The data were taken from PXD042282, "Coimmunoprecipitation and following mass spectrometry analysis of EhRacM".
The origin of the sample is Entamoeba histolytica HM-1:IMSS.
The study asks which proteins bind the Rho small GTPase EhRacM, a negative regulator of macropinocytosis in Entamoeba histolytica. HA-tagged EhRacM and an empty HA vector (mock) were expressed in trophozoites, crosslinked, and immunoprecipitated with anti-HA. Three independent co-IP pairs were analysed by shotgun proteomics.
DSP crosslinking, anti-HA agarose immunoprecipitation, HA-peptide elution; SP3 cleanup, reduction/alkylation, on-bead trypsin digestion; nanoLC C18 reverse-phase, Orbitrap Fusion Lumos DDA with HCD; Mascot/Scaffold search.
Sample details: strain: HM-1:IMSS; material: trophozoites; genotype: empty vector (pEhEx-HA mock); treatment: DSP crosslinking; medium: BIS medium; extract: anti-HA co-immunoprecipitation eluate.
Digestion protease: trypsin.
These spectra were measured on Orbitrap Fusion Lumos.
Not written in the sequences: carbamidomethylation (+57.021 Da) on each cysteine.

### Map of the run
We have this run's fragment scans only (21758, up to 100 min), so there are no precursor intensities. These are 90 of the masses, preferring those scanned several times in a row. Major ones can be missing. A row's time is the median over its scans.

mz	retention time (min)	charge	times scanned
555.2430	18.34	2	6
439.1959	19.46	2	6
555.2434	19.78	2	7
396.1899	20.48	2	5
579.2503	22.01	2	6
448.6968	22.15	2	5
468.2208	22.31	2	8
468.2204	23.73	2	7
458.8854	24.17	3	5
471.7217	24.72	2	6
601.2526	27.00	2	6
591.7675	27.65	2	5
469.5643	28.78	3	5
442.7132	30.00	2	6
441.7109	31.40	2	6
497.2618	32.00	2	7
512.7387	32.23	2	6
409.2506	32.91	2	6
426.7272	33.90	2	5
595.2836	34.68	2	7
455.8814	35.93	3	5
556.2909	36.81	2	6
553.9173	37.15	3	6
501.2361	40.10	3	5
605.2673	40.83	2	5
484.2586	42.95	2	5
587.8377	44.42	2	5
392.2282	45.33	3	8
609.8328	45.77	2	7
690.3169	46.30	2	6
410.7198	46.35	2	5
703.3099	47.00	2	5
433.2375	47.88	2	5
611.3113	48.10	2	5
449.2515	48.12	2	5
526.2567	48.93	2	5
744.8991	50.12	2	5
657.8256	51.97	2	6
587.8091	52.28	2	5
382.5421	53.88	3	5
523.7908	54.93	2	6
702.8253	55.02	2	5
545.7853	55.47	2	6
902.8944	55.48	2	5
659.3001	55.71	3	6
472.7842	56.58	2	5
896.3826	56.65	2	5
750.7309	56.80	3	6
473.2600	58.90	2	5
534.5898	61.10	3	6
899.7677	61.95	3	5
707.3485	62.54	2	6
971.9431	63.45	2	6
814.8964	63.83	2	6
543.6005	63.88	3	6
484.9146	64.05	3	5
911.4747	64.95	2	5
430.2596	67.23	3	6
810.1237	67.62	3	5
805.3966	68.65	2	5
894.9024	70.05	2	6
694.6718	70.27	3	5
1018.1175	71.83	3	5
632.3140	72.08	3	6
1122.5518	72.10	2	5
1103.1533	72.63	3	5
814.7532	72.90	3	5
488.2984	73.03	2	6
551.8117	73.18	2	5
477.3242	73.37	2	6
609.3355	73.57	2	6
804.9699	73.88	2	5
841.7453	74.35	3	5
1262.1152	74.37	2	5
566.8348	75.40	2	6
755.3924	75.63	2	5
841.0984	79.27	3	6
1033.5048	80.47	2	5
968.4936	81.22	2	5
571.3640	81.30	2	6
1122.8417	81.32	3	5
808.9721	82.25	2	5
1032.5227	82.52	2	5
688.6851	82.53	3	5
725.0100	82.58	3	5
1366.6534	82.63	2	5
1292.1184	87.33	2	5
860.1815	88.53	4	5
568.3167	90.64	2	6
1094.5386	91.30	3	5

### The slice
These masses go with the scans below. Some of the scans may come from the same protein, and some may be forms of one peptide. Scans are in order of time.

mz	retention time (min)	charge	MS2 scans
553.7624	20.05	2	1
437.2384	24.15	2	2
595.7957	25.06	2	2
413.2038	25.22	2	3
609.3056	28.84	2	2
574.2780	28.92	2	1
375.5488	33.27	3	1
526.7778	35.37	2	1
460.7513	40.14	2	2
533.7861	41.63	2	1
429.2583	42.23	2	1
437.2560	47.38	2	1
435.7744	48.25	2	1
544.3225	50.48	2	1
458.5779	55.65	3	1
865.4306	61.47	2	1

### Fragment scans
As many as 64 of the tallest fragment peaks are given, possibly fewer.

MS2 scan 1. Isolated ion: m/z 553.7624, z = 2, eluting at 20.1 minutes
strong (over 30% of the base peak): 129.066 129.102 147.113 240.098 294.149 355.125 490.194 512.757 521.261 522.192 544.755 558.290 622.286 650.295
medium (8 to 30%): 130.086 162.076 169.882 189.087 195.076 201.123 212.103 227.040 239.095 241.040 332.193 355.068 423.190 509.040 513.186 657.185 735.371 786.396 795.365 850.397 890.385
Peak annotations:
| m/z | ion |
|---|---|
| 129.10 | y1-H2O |
| 130.09 | y1-NH3 |
| 147.11 | y1 |
| 240.10 | b2-NH3 |
| 294.15 | y2 |
| 355.13 | b3-NH3 |
| 423.19 | y3 |
| 544.76 | p-H2O²⁺ |
| 558.29 | y5-CH4SO |
| 622.29 | y5 |
| 735.37 | y6 |
| 786.40 | y7-CH4SO |
| 795.37 | b7-H2O |
| 850.40 | y7 |
Candidate: QQDIAQEM[+15.9949]K (high)

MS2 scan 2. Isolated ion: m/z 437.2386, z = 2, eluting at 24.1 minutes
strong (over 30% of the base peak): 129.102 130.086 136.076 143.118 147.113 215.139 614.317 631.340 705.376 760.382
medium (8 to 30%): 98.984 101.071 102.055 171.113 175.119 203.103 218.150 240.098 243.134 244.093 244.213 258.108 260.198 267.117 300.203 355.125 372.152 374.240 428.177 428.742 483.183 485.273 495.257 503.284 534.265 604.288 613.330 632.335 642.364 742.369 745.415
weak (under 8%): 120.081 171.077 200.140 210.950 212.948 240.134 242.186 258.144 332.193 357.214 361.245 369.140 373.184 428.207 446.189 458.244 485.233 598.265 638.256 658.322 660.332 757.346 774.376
Peak annotations:
| m/z | ion |
|---|---|
| 101.07 | imm Q |
| 102.06 | imm E |
| 129.10 | y1-H2O |
| 130.09 | y1-NH3 |
| 147.11 | y1 |
| 215.14 | a2 |
| 240.10 | int(EQ-H2O) |
| 242.19 | y2-H2O |
| 243.13 | b2 |
| 244.09 | int(EN) |
| 258.11 | int(EQ) |
| 260.20 | y2 |
| 357.21 | y3-NH3 |
| 372.15 | int(QEN) |
| 374.24 | y3 |
| 485.23 | int(QENL) |
| 485.27 | y4-H2O |
| 503.28 | y4 |
| 613.33 | y5-H2O |
| 614.32 | y5-NH3 |
| 631.34 | y5 |
| 742.37 | y6-H2O |
| 760.38 | y6 |
Candidate: IEQENLK (high)

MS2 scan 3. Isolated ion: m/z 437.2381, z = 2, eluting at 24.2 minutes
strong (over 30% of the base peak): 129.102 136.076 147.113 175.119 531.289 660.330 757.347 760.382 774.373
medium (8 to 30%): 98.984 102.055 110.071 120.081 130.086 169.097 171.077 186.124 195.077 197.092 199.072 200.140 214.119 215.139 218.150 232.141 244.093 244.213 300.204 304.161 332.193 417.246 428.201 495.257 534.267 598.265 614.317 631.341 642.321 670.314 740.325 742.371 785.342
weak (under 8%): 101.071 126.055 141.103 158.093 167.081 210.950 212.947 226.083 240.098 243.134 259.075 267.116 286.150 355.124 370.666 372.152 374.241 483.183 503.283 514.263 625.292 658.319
Same precursor as scan 2 and at about the same time. Recurring here: that scan's b2, y1, y3, y4, y5 and y6.
Peak annotations:
| m/z | ion |
|---|---|
| 101.07 | imm Q |
| 102.06 | imm E |
| 129.10 | y1-H2O |
| 130.09 | y1-NH3 |
| 147.11 | y1 |
| 215.14 | a2 |
| 243.13 | b2 |
| 374.24 | y3 |
| 503.28 | y4 |
| 614.32 | y5-NH3 |
| 631.34 | y5 |
| 742.37 | y6-H2O |
| 760.38 | y6 |
Candidate: IEQENLK (fairly high)

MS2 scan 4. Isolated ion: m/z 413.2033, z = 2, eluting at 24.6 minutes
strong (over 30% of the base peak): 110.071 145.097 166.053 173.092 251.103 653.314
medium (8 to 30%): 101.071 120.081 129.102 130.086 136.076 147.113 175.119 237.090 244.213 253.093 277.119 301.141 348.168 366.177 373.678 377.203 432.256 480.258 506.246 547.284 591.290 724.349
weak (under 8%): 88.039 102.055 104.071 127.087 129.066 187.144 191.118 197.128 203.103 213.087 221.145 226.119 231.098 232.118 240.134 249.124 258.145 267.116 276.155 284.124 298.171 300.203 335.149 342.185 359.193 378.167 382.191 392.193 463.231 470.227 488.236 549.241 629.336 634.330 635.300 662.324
Peak annotations:
| m/z | ion |
|---|---|
| 102.06 | imm E |
| 120.08 | imm F |
| 129.10 | y1-H2O |
| 130.09 | y1-NH3 |
| 145.10 | a2 |
| 147.11 | y1 |
| 173.09 | b2 |
| 258.15 | y2-H2O |
| 276.16 | y2 |
| 359.19 | y3-H2O |
| 377.20 | y3 |
| 378.17 | int(FET) |
| 488.24 | y4-H2O |
| 506.25 | y4 |
| 635.30 | y5-H2O |
| 653.31 | y5 |
| 724.35 | y6 |
Candidate: TAFETEK (high)

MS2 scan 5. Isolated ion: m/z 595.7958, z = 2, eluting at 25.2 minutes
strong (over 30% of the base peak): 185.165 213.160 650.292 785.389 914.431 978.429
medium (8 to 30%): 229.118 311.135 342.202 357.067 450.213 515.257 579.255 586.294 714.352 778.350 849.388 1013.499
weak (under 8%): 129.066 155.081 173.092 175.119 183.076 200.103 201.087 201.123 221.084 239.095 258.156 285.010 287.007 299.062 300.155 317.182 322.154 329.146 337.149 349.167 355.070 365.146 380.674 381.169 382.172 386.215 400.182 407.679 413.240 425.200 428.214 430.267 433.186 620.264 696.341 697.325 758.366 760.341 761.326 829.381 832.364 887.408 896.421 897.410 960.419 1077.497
Peak annotations:
| m/z | ion |
|---|---|
| 173.09 | int(EA-CO) |
| 175.12 | y1 |
| 183.08 | int(EA-H2O) |
| 185.17 | a2 |
| 200.10 | int(AQ) |
| 201.09 | int(EA) |
| 201.12 | int(VE-CO) |
| 213.16 | b2 |
| 229.12 | int(VE) |
| 258.16 | y2-CH4SO |
| 300.16 | int(VEA) |
| 311.14 | int(EAQ-H2O) |
| 322.15 | y2 |
| 329.15 | int(EAQ) |
| 342.20 | b3 |
| 380.67 | y6-H2O²⁺ |
| 381.17 | y6-NH3²⁺ |
| 386.22 | y3-CH4SO |
| 400.18 | int(EAQA) |
| 413.24 | b4 |
| 425.20 | y7²⁺ |
| 428.21 | int(VEAQ) |
| 433.19 | y3-NH3 |
| 450.21 | y3 |
| 515.26 | y4-CH4SO |
| 579.26 | y4 |
| 586.29 | y5-CH4SO |
| 650.29 | y5 |
| 714.35 | y6-CH4SO |
| 760.34 | y6-H2O |
| 761.33 | y6-NH3 |
| 778.35 | y6 |
| 785.39 | y7-CH4SO |
| 832.36 | y7-NH3 |
| 849.39 | y7 |
| 914.43 | y8-CH4SO |
| 960.42 | y8-H2O |
| 978.43 | y8 |
| 1013.50 | y9-CH4SO |
| 1077.50 | y9 |
Candidate: IVEAQAEQM[+15.9949]R (high)

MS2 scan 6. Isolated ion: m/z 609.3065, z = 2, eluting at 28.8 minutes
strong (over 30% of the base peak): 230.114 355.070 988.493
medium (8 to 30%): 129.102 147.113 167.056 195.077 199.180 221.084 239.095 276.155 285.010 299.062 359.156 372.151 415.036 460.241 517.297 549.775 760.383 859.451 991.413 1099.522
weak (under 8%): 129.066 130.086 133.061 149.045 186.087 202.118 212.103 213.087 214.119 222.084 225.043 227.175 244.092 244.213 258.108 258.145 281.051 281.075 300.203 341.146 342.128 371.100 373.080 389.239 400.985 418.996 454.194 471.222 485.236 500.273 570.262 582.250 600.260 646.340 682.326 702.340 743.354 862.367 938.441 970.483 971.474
Peak annotations:
| m/z | ion |
|---|---|
| 129.10 | y1-H2O |
| 130.09 | y1-NH3 |
| 147.11 | y1 |
| 202.12 | a2 |
| 212.10 | b2-H2O |
| 213.09 | b2-NH3 |
| 214.12 | int(VN) |
| 230.11 | b2 |
| 244.09 | int(NE) |
| 258.11 | int(QE) |
| 258.15 | y2-H2O |
| 276.16 | y2 |
| 341.15 | b3-H2O |
| 342.13 | b3-NH3 |
| 359.16 | b3 |
| 372.15 | int(NEQ) |
| 389.24 | y3 |
| 471.22 | int(QEVN) |
| 485.24 | int(NEQI) |
| 500.27 | y4-NH3 |
| 517.30 | y4 |
| 549.78 | y9-H2O²⁺ |
| 646.34 | y5 |
| 743.35 | y6-NH3 |
| 760.38 | y6 |
| 859.45 | y7 |
| 970.48 | y8-H2O |
| 971.47 | y8-NH3 |
| 988.49 | y8 |
| 1099.52 | y9-NH3 |
Candidate: TQEVNEQIEK (high)

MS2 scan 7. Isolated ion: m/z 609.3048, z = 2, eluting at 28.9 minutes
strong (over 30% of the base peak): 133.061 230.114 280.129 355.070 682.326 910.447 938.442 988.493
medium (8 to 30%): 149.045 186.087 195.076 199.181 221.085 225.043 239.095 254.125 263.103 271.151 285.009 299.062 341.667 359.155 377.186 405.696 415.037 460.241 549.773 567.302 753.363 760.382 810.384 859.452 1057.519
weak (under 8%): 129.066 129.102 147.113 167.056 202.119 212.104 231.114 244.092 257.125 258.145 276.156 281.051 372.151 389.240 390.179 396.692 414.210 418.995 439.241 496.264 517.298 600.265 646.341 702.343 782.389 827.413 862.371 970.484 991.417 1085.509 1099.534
The same precursor as scan 6 and at about the same time. The peaks in common include that scan's y1, y2, y3, y4, y5, y6, y7 and y8.
Peak annotations:
| m/z | ion |
|---|---|
| 129.10 | y1-H2O |
| 147.11 | y1 |
| 202.12 | a2 |
| 212.10 | b2-H2O |
| 230.11 | b2 |
| 258.15 | y2-H2O |
| 276.16 | y2 |
| 359.16 | b3 |
| 389.24 | y3 |
| 517.30 | y4 |
| 549.77 | y9-H2O²⁺ |
| 646.34 | y5 |
| 760.38 | y6 |
| 859.45 | y7 |
| 970.48 | y8-H2O |
| 988.49 | y8 |
| 1099.53 | y9-NH3 |
Candidate: TQEVNEQIEK (high)
Probably mixed in: NRPAGADAGQFN/2 at m/z 609.29, with y1 133.06, b2 271.15, y2 280.13, b4 439.24, b5 496.26, b6 567.30, b7 682.33, b8 753.36, b9 810.38, b10 938.44, b11 1085.51

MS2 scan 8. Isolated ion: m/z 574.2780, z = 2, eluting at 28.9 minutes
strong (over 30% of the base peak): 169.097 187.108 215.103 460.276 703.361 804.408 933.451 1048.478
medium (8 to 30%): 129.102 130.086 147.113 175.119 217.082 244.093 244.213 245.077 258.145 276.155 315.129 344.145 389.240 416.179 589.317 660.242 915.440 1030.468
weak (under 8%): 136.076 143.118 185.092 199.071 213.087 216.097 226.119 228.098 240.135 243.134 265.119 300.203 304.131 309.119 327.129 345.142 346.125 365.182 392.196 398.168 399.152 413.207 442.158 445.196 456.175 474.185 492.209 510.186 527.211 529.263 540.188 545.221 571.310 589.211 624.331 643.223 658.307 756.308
Peak annotations:
| m/z | ion |
|---|---|
| 129.10 | y1-H2O |
| 130.09 | y1-NH3 |
| 147.11 | y1 |
| 187.11 | a2 |
| 215.10 | b2 |
| 216.10 | int(TN) |
| 217.08 | int(DE-CO) |
| 243.13 | int(LE) |
| 244.09 | int(NE) |
| 245.08 | int(DE) |
| 258.15 | y2-H2O |
| 276.16 | y2 |
| 315.13 | int(NEA) |
| 327.13 | int(ETN-H2O) |
| 344.15 | b3 |
| 345.14 | int(ETN) |
| 346.13 | int(DET) |
| 389.24 | y3 |
| 416.18 | int(TNEA) |
| 445.20 | b4 |
| 460.28 | y4 |
| 474.19 | int(ETNE) |
| 571.31 | y5-H2O |
| 589.32 | y5 |
| 703.36 | y6 |
| 804.41 | y7 |
| 915.44 | y8-H2O |
| 933.45 | y8 |
| 1030.47 | y9-H2O |
| 1048.48 | y9 |
Candidate: VDETNEALEK (high)

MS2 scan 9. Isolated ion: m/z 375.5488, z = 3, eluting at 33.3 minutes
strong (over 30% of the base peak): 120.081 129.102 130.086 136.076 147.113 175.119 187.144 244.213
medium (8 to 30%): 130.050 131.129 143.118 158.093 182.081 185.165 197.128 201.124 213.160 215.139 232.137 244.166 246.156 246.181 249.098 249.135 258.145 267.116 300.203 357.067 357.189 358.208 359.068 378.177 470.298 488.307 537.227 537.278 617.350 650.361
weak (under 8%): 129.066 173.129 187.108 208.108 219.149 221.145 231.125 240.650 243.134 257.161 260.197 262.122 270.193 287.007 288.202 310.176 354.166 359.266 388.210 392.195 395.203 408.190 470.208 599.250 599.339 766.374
Peak annotations:
| m/z | ion |
|---|---|
| 129.10 | y1-H2O |
| 130.09 | y1-NH3 |
| 147.11 | y1 |
| 246.18 | y2 |
| 249.14 | b2-NH3 |
| 359.27 | y3 |
| 378.18 | b3-NH3 |
| 395.20 | b3 |
| 470.30 | y4-H2O |
| 488.31 | y4 |
| 599.34 | y5-H2O |
| 617.35 | y5 |
| 766.37 | b6 |
Candidate: KHEIEELVK (high)

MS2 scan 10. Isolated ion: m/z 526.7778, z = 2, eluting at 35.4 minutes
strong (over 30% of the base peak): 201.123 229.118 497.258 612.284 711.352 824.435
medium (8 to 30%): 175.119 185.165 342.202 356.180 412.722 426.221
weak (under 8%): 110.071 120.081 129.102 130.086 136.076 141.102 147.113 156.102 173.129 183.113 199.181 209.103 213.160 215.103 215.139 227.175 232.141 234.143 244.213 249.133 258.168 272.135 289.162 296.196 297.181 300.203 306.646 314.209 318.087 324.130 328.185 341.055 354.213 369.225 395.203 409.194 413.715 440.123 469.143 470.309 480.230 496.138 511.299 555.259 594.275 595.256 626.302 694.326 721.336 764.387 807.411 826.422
Peak annotations:
| m/z | ion |
|---|---|
| 110.07 | imm H |
| 175.12 | y1 |
| 185.17 | int(LV-CO) |
| 199.18 | int(IL-CO) |
| 201.12 | a2 |
| 209.10 | int(AH) |
| 213.16 | int(LV) |
| 215.10 | int(VD) |
| 227.18 | int(IL) |
| 229.12 | b2 |
| 249.13 | y4²⁺ |
| 272.14 | y2-NH3 |
| 289.16 | y2 |
| 306.65 | y5²⁺ |
| 314.21 | a3 |
| 324.13 | int(DAH) |
| 328.19 | int(LVD) |
| 342.20 | b3 |
| 356.18 | y6²⁺ |
| 409.19 | y3-NH3 |
| 412.72 | y7²⁺ |
| 426.22 | y3 |
| 480.23 | y4-NH3 |
| 497.26 | y4 |
| 594.28 | y5-H2O |
| 595.26 | y5-NH3 |
| 612.28 | y5 |
| 694.33 | y6-NH3 |
| 711.35 | y6 |
| 764.39 | b7 |
| 807.41 | y7-NH3 |
| 824.44 | y7 |
Candidate: DILVDAHNR (high)

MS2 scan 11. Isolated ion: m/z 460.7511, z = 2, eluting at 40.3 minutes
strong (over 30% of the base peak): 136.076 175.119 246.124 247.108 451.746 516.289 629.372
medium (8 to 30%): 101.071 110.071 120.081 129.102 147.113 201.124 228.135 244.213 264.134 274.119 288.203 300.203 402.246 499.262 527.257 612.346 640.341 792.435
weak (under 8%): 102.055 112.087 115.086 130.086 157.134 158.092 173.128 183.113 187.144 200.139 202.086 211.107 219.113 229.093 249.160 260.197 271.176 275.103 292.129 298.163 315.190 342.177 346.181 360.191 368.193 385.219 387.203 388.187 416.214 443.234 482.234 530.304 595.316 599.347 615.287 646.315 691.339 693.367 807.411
Peak annotations:
| m/z | ion |
|---|---|
| 101.07 | a1 |
| 112.09 | imm R-NH3 |
| 136.08 | imm Y |
| 158.09 | y1-NH3 |
| 175.12 | y1 |
| 229.09 | int(NN) |
| 264.13 | a2 |
| 271.18 | y2-NH3 |
| 274.12 | b2-H2O |
| 275.10 | b2-NH3 |
| 288.20 | y2 |
| 292.13 | b2 |
| 315.19 | y5²⁺ |
| 342.18 | int(LNN) |
| 385.22 | y3-NH3 |
| 387.20 | b3-H2O |
| 388.19 | b3-NH3 |
| 402.25 | y3 |
| 451.75 | p-H2O²⁺ |
| 499.26 | y4-NH3 |
| 516.29 | y4 |
| 612.35 | y5-NH3 |
| 615.29 | b5-H2O |
| 629.37 | y5 |
| 792.44 | y6 |
Candidate: QYLNNLR (medium); alternatively QYINNLR (very low)
Probably mixed in: LNYALNGR/2 at m/z 460.75, with b2 228.14, y3 346.18, y5 530.30, y6 693.37, y7 807.41

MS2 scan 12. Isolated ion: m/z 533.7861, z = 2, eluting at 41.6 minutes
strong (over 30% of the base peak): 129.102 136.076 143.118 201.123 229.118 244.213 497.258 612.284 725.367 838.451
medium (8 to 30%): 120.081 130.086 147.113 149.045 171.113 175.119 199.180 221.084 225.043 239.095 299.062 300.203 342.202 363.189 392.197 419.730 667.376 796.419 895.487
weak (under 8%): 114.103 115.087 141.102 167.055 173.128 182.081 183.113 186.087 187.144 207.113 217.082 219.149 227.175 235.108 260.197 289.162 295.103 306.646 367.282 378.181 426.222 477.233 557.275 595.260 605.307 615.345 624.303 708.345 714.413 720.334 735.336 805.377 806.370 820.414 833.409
Peak annotations:
| m/z | ion |
|---|---|
| 175.12 | y1 |
| 199.18 | int(IL-CO) |
| 201.12 | a2 |
| 227.18 | int(IL) |
| 229.12 | b2 |
| 289.16 | y2 |
| 306.65 | y5²⁺ |
| 342.20 | b3 |
| 363.19 | y6²⁺ |
| 419.73 | y7²⁺ |
| 426.22 | y3 |
| 497.26 | y4 |
| 595.26 | y5-NH3 |
| 612.28 | y5 |
| 708.35 | y6-NH3 |
| 725.37 | y6 |
| 838.45 | y7 |
Candidate: DILLDAHNR (high)

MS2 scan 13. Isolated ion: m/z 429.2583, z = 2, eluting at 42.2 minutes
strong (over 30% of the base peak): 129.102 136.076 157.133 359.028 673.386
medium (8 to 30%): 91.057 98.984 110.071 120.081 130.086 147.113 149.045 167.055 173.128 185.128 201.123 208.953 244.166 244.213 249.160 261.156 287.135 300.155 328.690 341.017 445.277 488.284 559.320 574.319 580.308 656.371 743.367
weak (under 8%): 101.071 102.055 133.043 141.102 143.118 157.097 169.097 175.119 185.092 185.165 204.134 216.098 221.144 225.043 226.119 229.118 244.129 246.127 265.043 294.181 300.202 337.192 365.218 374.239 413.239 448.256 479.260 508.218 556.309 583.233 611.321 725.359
Peak annotations:
| m/z | ion |
|---|---|
| 102.06 | imm E |
| 129.10 | y1-H2O |
| 130.09 | y1-NH3 |
| 147.11 | y1 |
| 157.13 | a2 |
| 185.13 | b2 |
| 244.13 | y2-NH3 |
| 261.16 | y2 |
| 300.16 | int(VEA) |
| 374.24 | y3 |
| 413.24 | b4 |
| 445.28 | y4 |
| 556.31 | y5-H2O |
| 574.32 | y5 |
| 673.39 | y6 |
Candidate: ALVEALNK (high)

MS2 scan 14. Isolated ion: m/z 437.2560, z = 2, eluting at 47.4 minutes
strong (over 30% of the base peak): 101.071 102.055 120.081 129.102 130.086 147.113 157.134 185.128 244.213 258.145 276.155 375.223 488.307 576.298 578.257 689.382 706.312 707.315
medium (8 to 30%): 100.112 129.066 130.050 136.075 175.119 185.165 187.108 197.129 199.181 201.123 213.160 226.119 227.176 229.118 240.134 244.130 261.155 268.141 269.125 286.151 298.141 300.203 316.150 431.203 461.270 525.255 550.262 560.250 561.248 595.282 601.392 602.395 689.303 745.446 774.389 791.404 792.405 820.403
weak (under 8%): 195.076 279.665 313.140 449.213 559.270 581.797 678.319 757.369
Peak annotations:
| m/z | ion |
|---|---|
| 129.10 | y1-H2O |
| 130.09 | y1-NH3 |
| 147.11 | y1 |
| 157.13 | a2 |
| 185.13 | b2 |
| 244.13 | y2-NH3 |
| 261.16 | y2 |
| 298.14 | int(IDS-H2O) |
| 316.15 | int(IDS) |
| 461.27 | y4 |
| 559.27 | y5-NH3 |
| 576.30 | y5 |
| 689.38 | y6 |
Candidate: ALIDSLNK (fairly high)
Probably mixed in: ERYEQLLVEK/3 at m/z 436.24, with y2 276.16, b2 286.15, y3 375.22, b3 449.21, y4 488.31, b4 578.26, y5 601.39, b5 706.31

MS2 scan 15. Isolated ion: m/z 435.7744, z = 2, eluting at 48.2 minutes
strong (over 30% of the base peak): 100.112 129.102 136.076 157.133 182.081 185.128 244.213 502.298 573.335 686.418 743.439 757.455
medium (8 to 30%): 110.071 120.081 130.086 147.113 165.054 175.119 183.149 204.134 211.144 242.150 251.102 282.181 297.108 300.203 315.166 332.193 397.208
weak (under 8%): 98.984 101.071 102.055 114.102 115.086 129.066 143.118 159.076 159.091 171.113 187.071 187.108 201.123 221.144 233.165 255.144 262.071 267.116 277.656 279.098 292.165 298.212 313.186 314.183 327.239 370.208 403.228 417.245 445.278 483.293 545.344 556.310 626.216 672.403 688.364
Peak annotations:
| m/z | ion |
|---|---|
| 101.07 | imm Q |
| 129.10 | y1-H2O |
| 130.09 | y1-NH3 |
| 147.11 | y1 |
| 157.13 | a2 |
| 185.13 | b2 |
| 187.11 | y2-NH3 |
| 204.13 | y2 |
| 242.15 | int(LAG) |
| 298.21 | b3 |
| 313.19 | int(ALAG) |
| 314.18 | y3-H2O |
| 315.17 | y3-NH3 |
| 332.19 | y3 |
| 370.21 | int(AGLQ) |
| 445.28 | y4 |
| 502.30 | y5 |
| 556.31 | y6-NH3 |
| 573.34 | y6 |
| 686.42 | y7 |
| 757.46 | y8 |
Candidate: IALAGLQGK (high)

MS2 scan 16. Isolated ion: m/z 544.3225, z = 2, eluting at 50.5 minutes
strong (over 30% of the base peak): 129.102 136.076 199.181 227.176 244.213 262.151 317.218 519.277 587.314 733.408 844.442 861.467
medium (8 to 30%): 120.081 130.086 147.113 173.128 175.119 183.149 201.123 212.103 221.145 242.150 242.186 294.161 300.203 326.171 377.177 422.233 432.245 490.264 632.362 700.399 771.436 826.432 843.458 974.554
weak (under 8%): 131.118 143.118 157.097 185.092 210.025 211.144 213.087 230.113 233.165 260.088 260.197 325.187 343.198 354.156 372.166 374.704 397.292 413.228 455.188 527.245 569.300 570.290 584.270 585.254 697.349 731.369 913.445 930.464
Peak annotations:
| m/z | ion |
|---|---|
| 129.10 | y1-H2O |
| 130.09 | y1-NH3 |
| 147.11 | y1 |
| 173.13 | int(IS-CO) |
| 199.18 | a2 |
| 201.12 | int(IS) |
| 212.10 | int(QT-H2O) |
| 227.18 | b2 |
| 230.11 | int(QT) |
| 242.15 | int(LQ) |
| 260.09 | int(SDG) |
| 260.20 | y2 |
| 317.22 | y3 |
| 325.19 | int(LQT-H2O) |
| 343.20 | int(LQT) |
| 422.23 | y8-H2O²⁺ |
| 432.25 | y4 |
| 519.28 | y5 |
| 632.36 | y6 |
| 733.41 | y7 |
| 843.46 | y8-H2O |
| 844.44 | y8-NH3 |
| 861.47 | y8 |
| 974.55 | y9 |
Candidate: ILQTISDGIK (high)
Probably mixed in: LKYPDNQALPIDSR/3 at m/z 543.96, with y1 175.12, b2 242.19, y2 262.15, y3 377.18, y4 490.26, y5 587.31, y6 700.40, b6 731.37, y7 771.44, b8 930.46

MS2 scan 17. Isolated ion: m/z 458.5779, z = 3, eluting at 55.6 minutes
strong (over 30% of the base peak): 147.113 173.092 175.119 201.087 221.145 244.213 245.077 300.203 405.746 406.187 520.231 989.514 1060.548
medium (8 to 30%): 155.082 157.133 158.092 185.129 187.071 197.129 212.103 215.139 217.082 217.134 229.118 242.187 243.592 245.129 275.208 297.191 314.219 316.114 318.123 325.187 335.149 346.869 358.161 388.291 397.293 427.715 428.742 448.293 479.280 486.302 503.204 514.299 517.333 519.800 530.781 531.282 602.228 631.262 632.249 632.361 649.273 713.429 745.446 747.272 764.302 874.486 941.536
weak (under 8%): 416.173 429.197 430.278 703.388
Peak annotations:
| m/z | ion |
|---|---|
| 147.11 | y1 |
| 173.09 | a2 |
| 201.09 | b2 |
| 275.21 | y2 |
| 316.11 | int(ADE) |
| 358.16 | int(DEI) |
| 388.29 | y3 |
| 428.74 | y7-H2O²⁺ |
| 429.20 | int(ELAD) |
| 517.33 | y4 |
| 530.78 | y9²⁺ |
| 531.28 | y9²⁺ M+1 |
| 632.36 | y5 |
| 745.45 | y6 |
| 874.49 | y7 |
| 989.51 | y8 |
| 1060.55 | y9 |
Candidate: AELADEIDELKK (high)

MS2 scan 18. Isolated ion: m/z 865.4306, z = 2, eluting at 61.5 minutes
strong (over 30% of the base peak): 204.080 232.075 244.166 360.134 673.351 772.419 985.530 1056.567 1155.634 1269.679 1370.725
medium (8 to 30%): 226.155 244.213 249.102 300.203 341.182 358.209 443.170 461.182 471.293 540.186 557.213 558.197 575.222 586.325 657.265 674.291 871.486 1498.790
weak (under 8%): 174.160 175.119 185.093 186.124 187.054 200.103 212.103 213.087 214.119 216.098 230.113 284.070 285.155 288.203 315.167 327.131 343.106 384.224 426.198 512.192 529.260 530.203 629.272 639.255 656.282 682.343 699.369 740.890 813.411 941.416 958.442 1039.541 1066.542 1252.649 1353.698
Peak annotations:
| m/z | ion |
|---|---|
| 186.12 | int(NV-CO) |
| 200.10 | int(AQ) |
| 204.08 | a2 |
| 212.10 | int(NP) |
| 214.12 | int(NV) |
| 216.10 | int(TN) |
| 226.16 | y2-H2O |
| 230.11 | int(QT) |
| 232.08 | b2 |
| 244.17 | y2 |
| 285.16 | int(NVA) |
| 315.17 | int(TNV) |
| 341.18 | y3-NH3 |
| 343.11 | b3-NH3 |
| 358.21 | y3 |
| 360.13 | b3 |
| 384.22 | int(VANV) |
| 443.17 | b4-H2O |
| 461.18 | b4 |
| 471.29 | y4 |
| 557.21 | b5-H2O |
| 558.20 | b5-NH3 |
| 575.22 | b5 |
| 586.33 | y5 |
| 656.28 | b6-H2O |
| 657.27 | b6-NH3 |
| 673.35 | y6 |
| 674.29 | b6 |
| 740.89 | y14-H2O²⁺ |
| 772.42 | y7 |
| 871.49 | y8 |
| 941.42 | b9-NH3 |
| 958.44 | b9 |
| 985.53 | y9 |
| 1039.54 | y10-NH3 |
| 1056.57 | y10 |
| 1155.63 | y11 |
| 1252.65 | y12-NH3 |
| 1269.68 | y12 |
| 1353.70 | y13-NH3 |
| 1370.73 | y13 |
| 1498.79 | y14 |
Candidate: CAQTNVANVVSDLNPK (high)

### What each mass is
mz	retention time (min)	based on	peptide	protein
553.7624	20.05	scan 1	QQDIAQEM[+15.9949]K	a variant or close relative of DNA double-strand break repair Rad50 ATPase (C4MAT9)
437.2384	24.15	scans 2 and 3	IEQENLK	DNA double-strand break repair Rad50 ATPase (C4MAT9)
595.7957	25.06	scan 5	IVEAQAEQM[+15.9949]R	DNA double-strand break repair Rad50 ATPase (C4MAT9)
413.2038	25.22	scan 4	TAFETEK	DNA double-strand break repair Rad50 ATPase (C4MAT9)
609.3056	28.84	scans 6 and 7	TQEVNEQIEK	DNA double-strand break repair Rad50 ATPase (C4MAT9)
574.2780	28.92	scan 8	VDETNEALEK	DNA double-strand break repair Rad50 ATPase (C4MAT9)
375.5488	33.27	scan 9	KHEIEELVK	DNA double-strand break repair Rad50 ATPase (C4MAT9)
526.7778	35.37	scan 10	DILVDAHNR	DNA double-strand break repair Rad50 ATPase (C4MAT9)
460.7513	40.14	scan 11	QYLNNLR (I or L uncertain)	DNA double-strand break repair Rad50 ATPase (C4MAT9)
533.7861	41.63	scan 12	DILLDAHNR	a variant or close relative of DNA double-strand break repair Rad50 ATPase (C4MAT9)
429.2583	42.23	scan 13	ALVEALNK	a variant or close relative of DNA double-strand break repair Rad50 ATPase (C4MAT9)
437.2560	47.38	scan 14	ALIDSLNK	DNA double-strand break repair Rad50 ATPase (C4MAT9)
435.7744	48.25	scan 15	IALAGLQGK	DNA double-strand break repair Rad50 ATPase (C4MAT9)
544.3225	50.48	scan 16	ILQTISDGIK	DNA double-strand break repair Rad50 ATPase (C4MAT9)
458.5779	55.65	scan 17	AELADEIDELKK	DNA double-strand break repair Rad50 ATPase (C4MAT9)
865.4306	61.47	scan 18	CAQTNVANVVSDLNPK	DNA double-strand break repair Rad50 ATPase (C4MAT9)

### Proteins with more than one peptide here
- Scans 1, 2, 3, 4, 5, 6, 7, 8, 9, 10, 11, 12, 13, 14, 15, 16, 17 and 18: 16 peptides of DNA double-strand break repair Rad50 ATPase (EHI_022130, C4MAT9) or of its close relatives.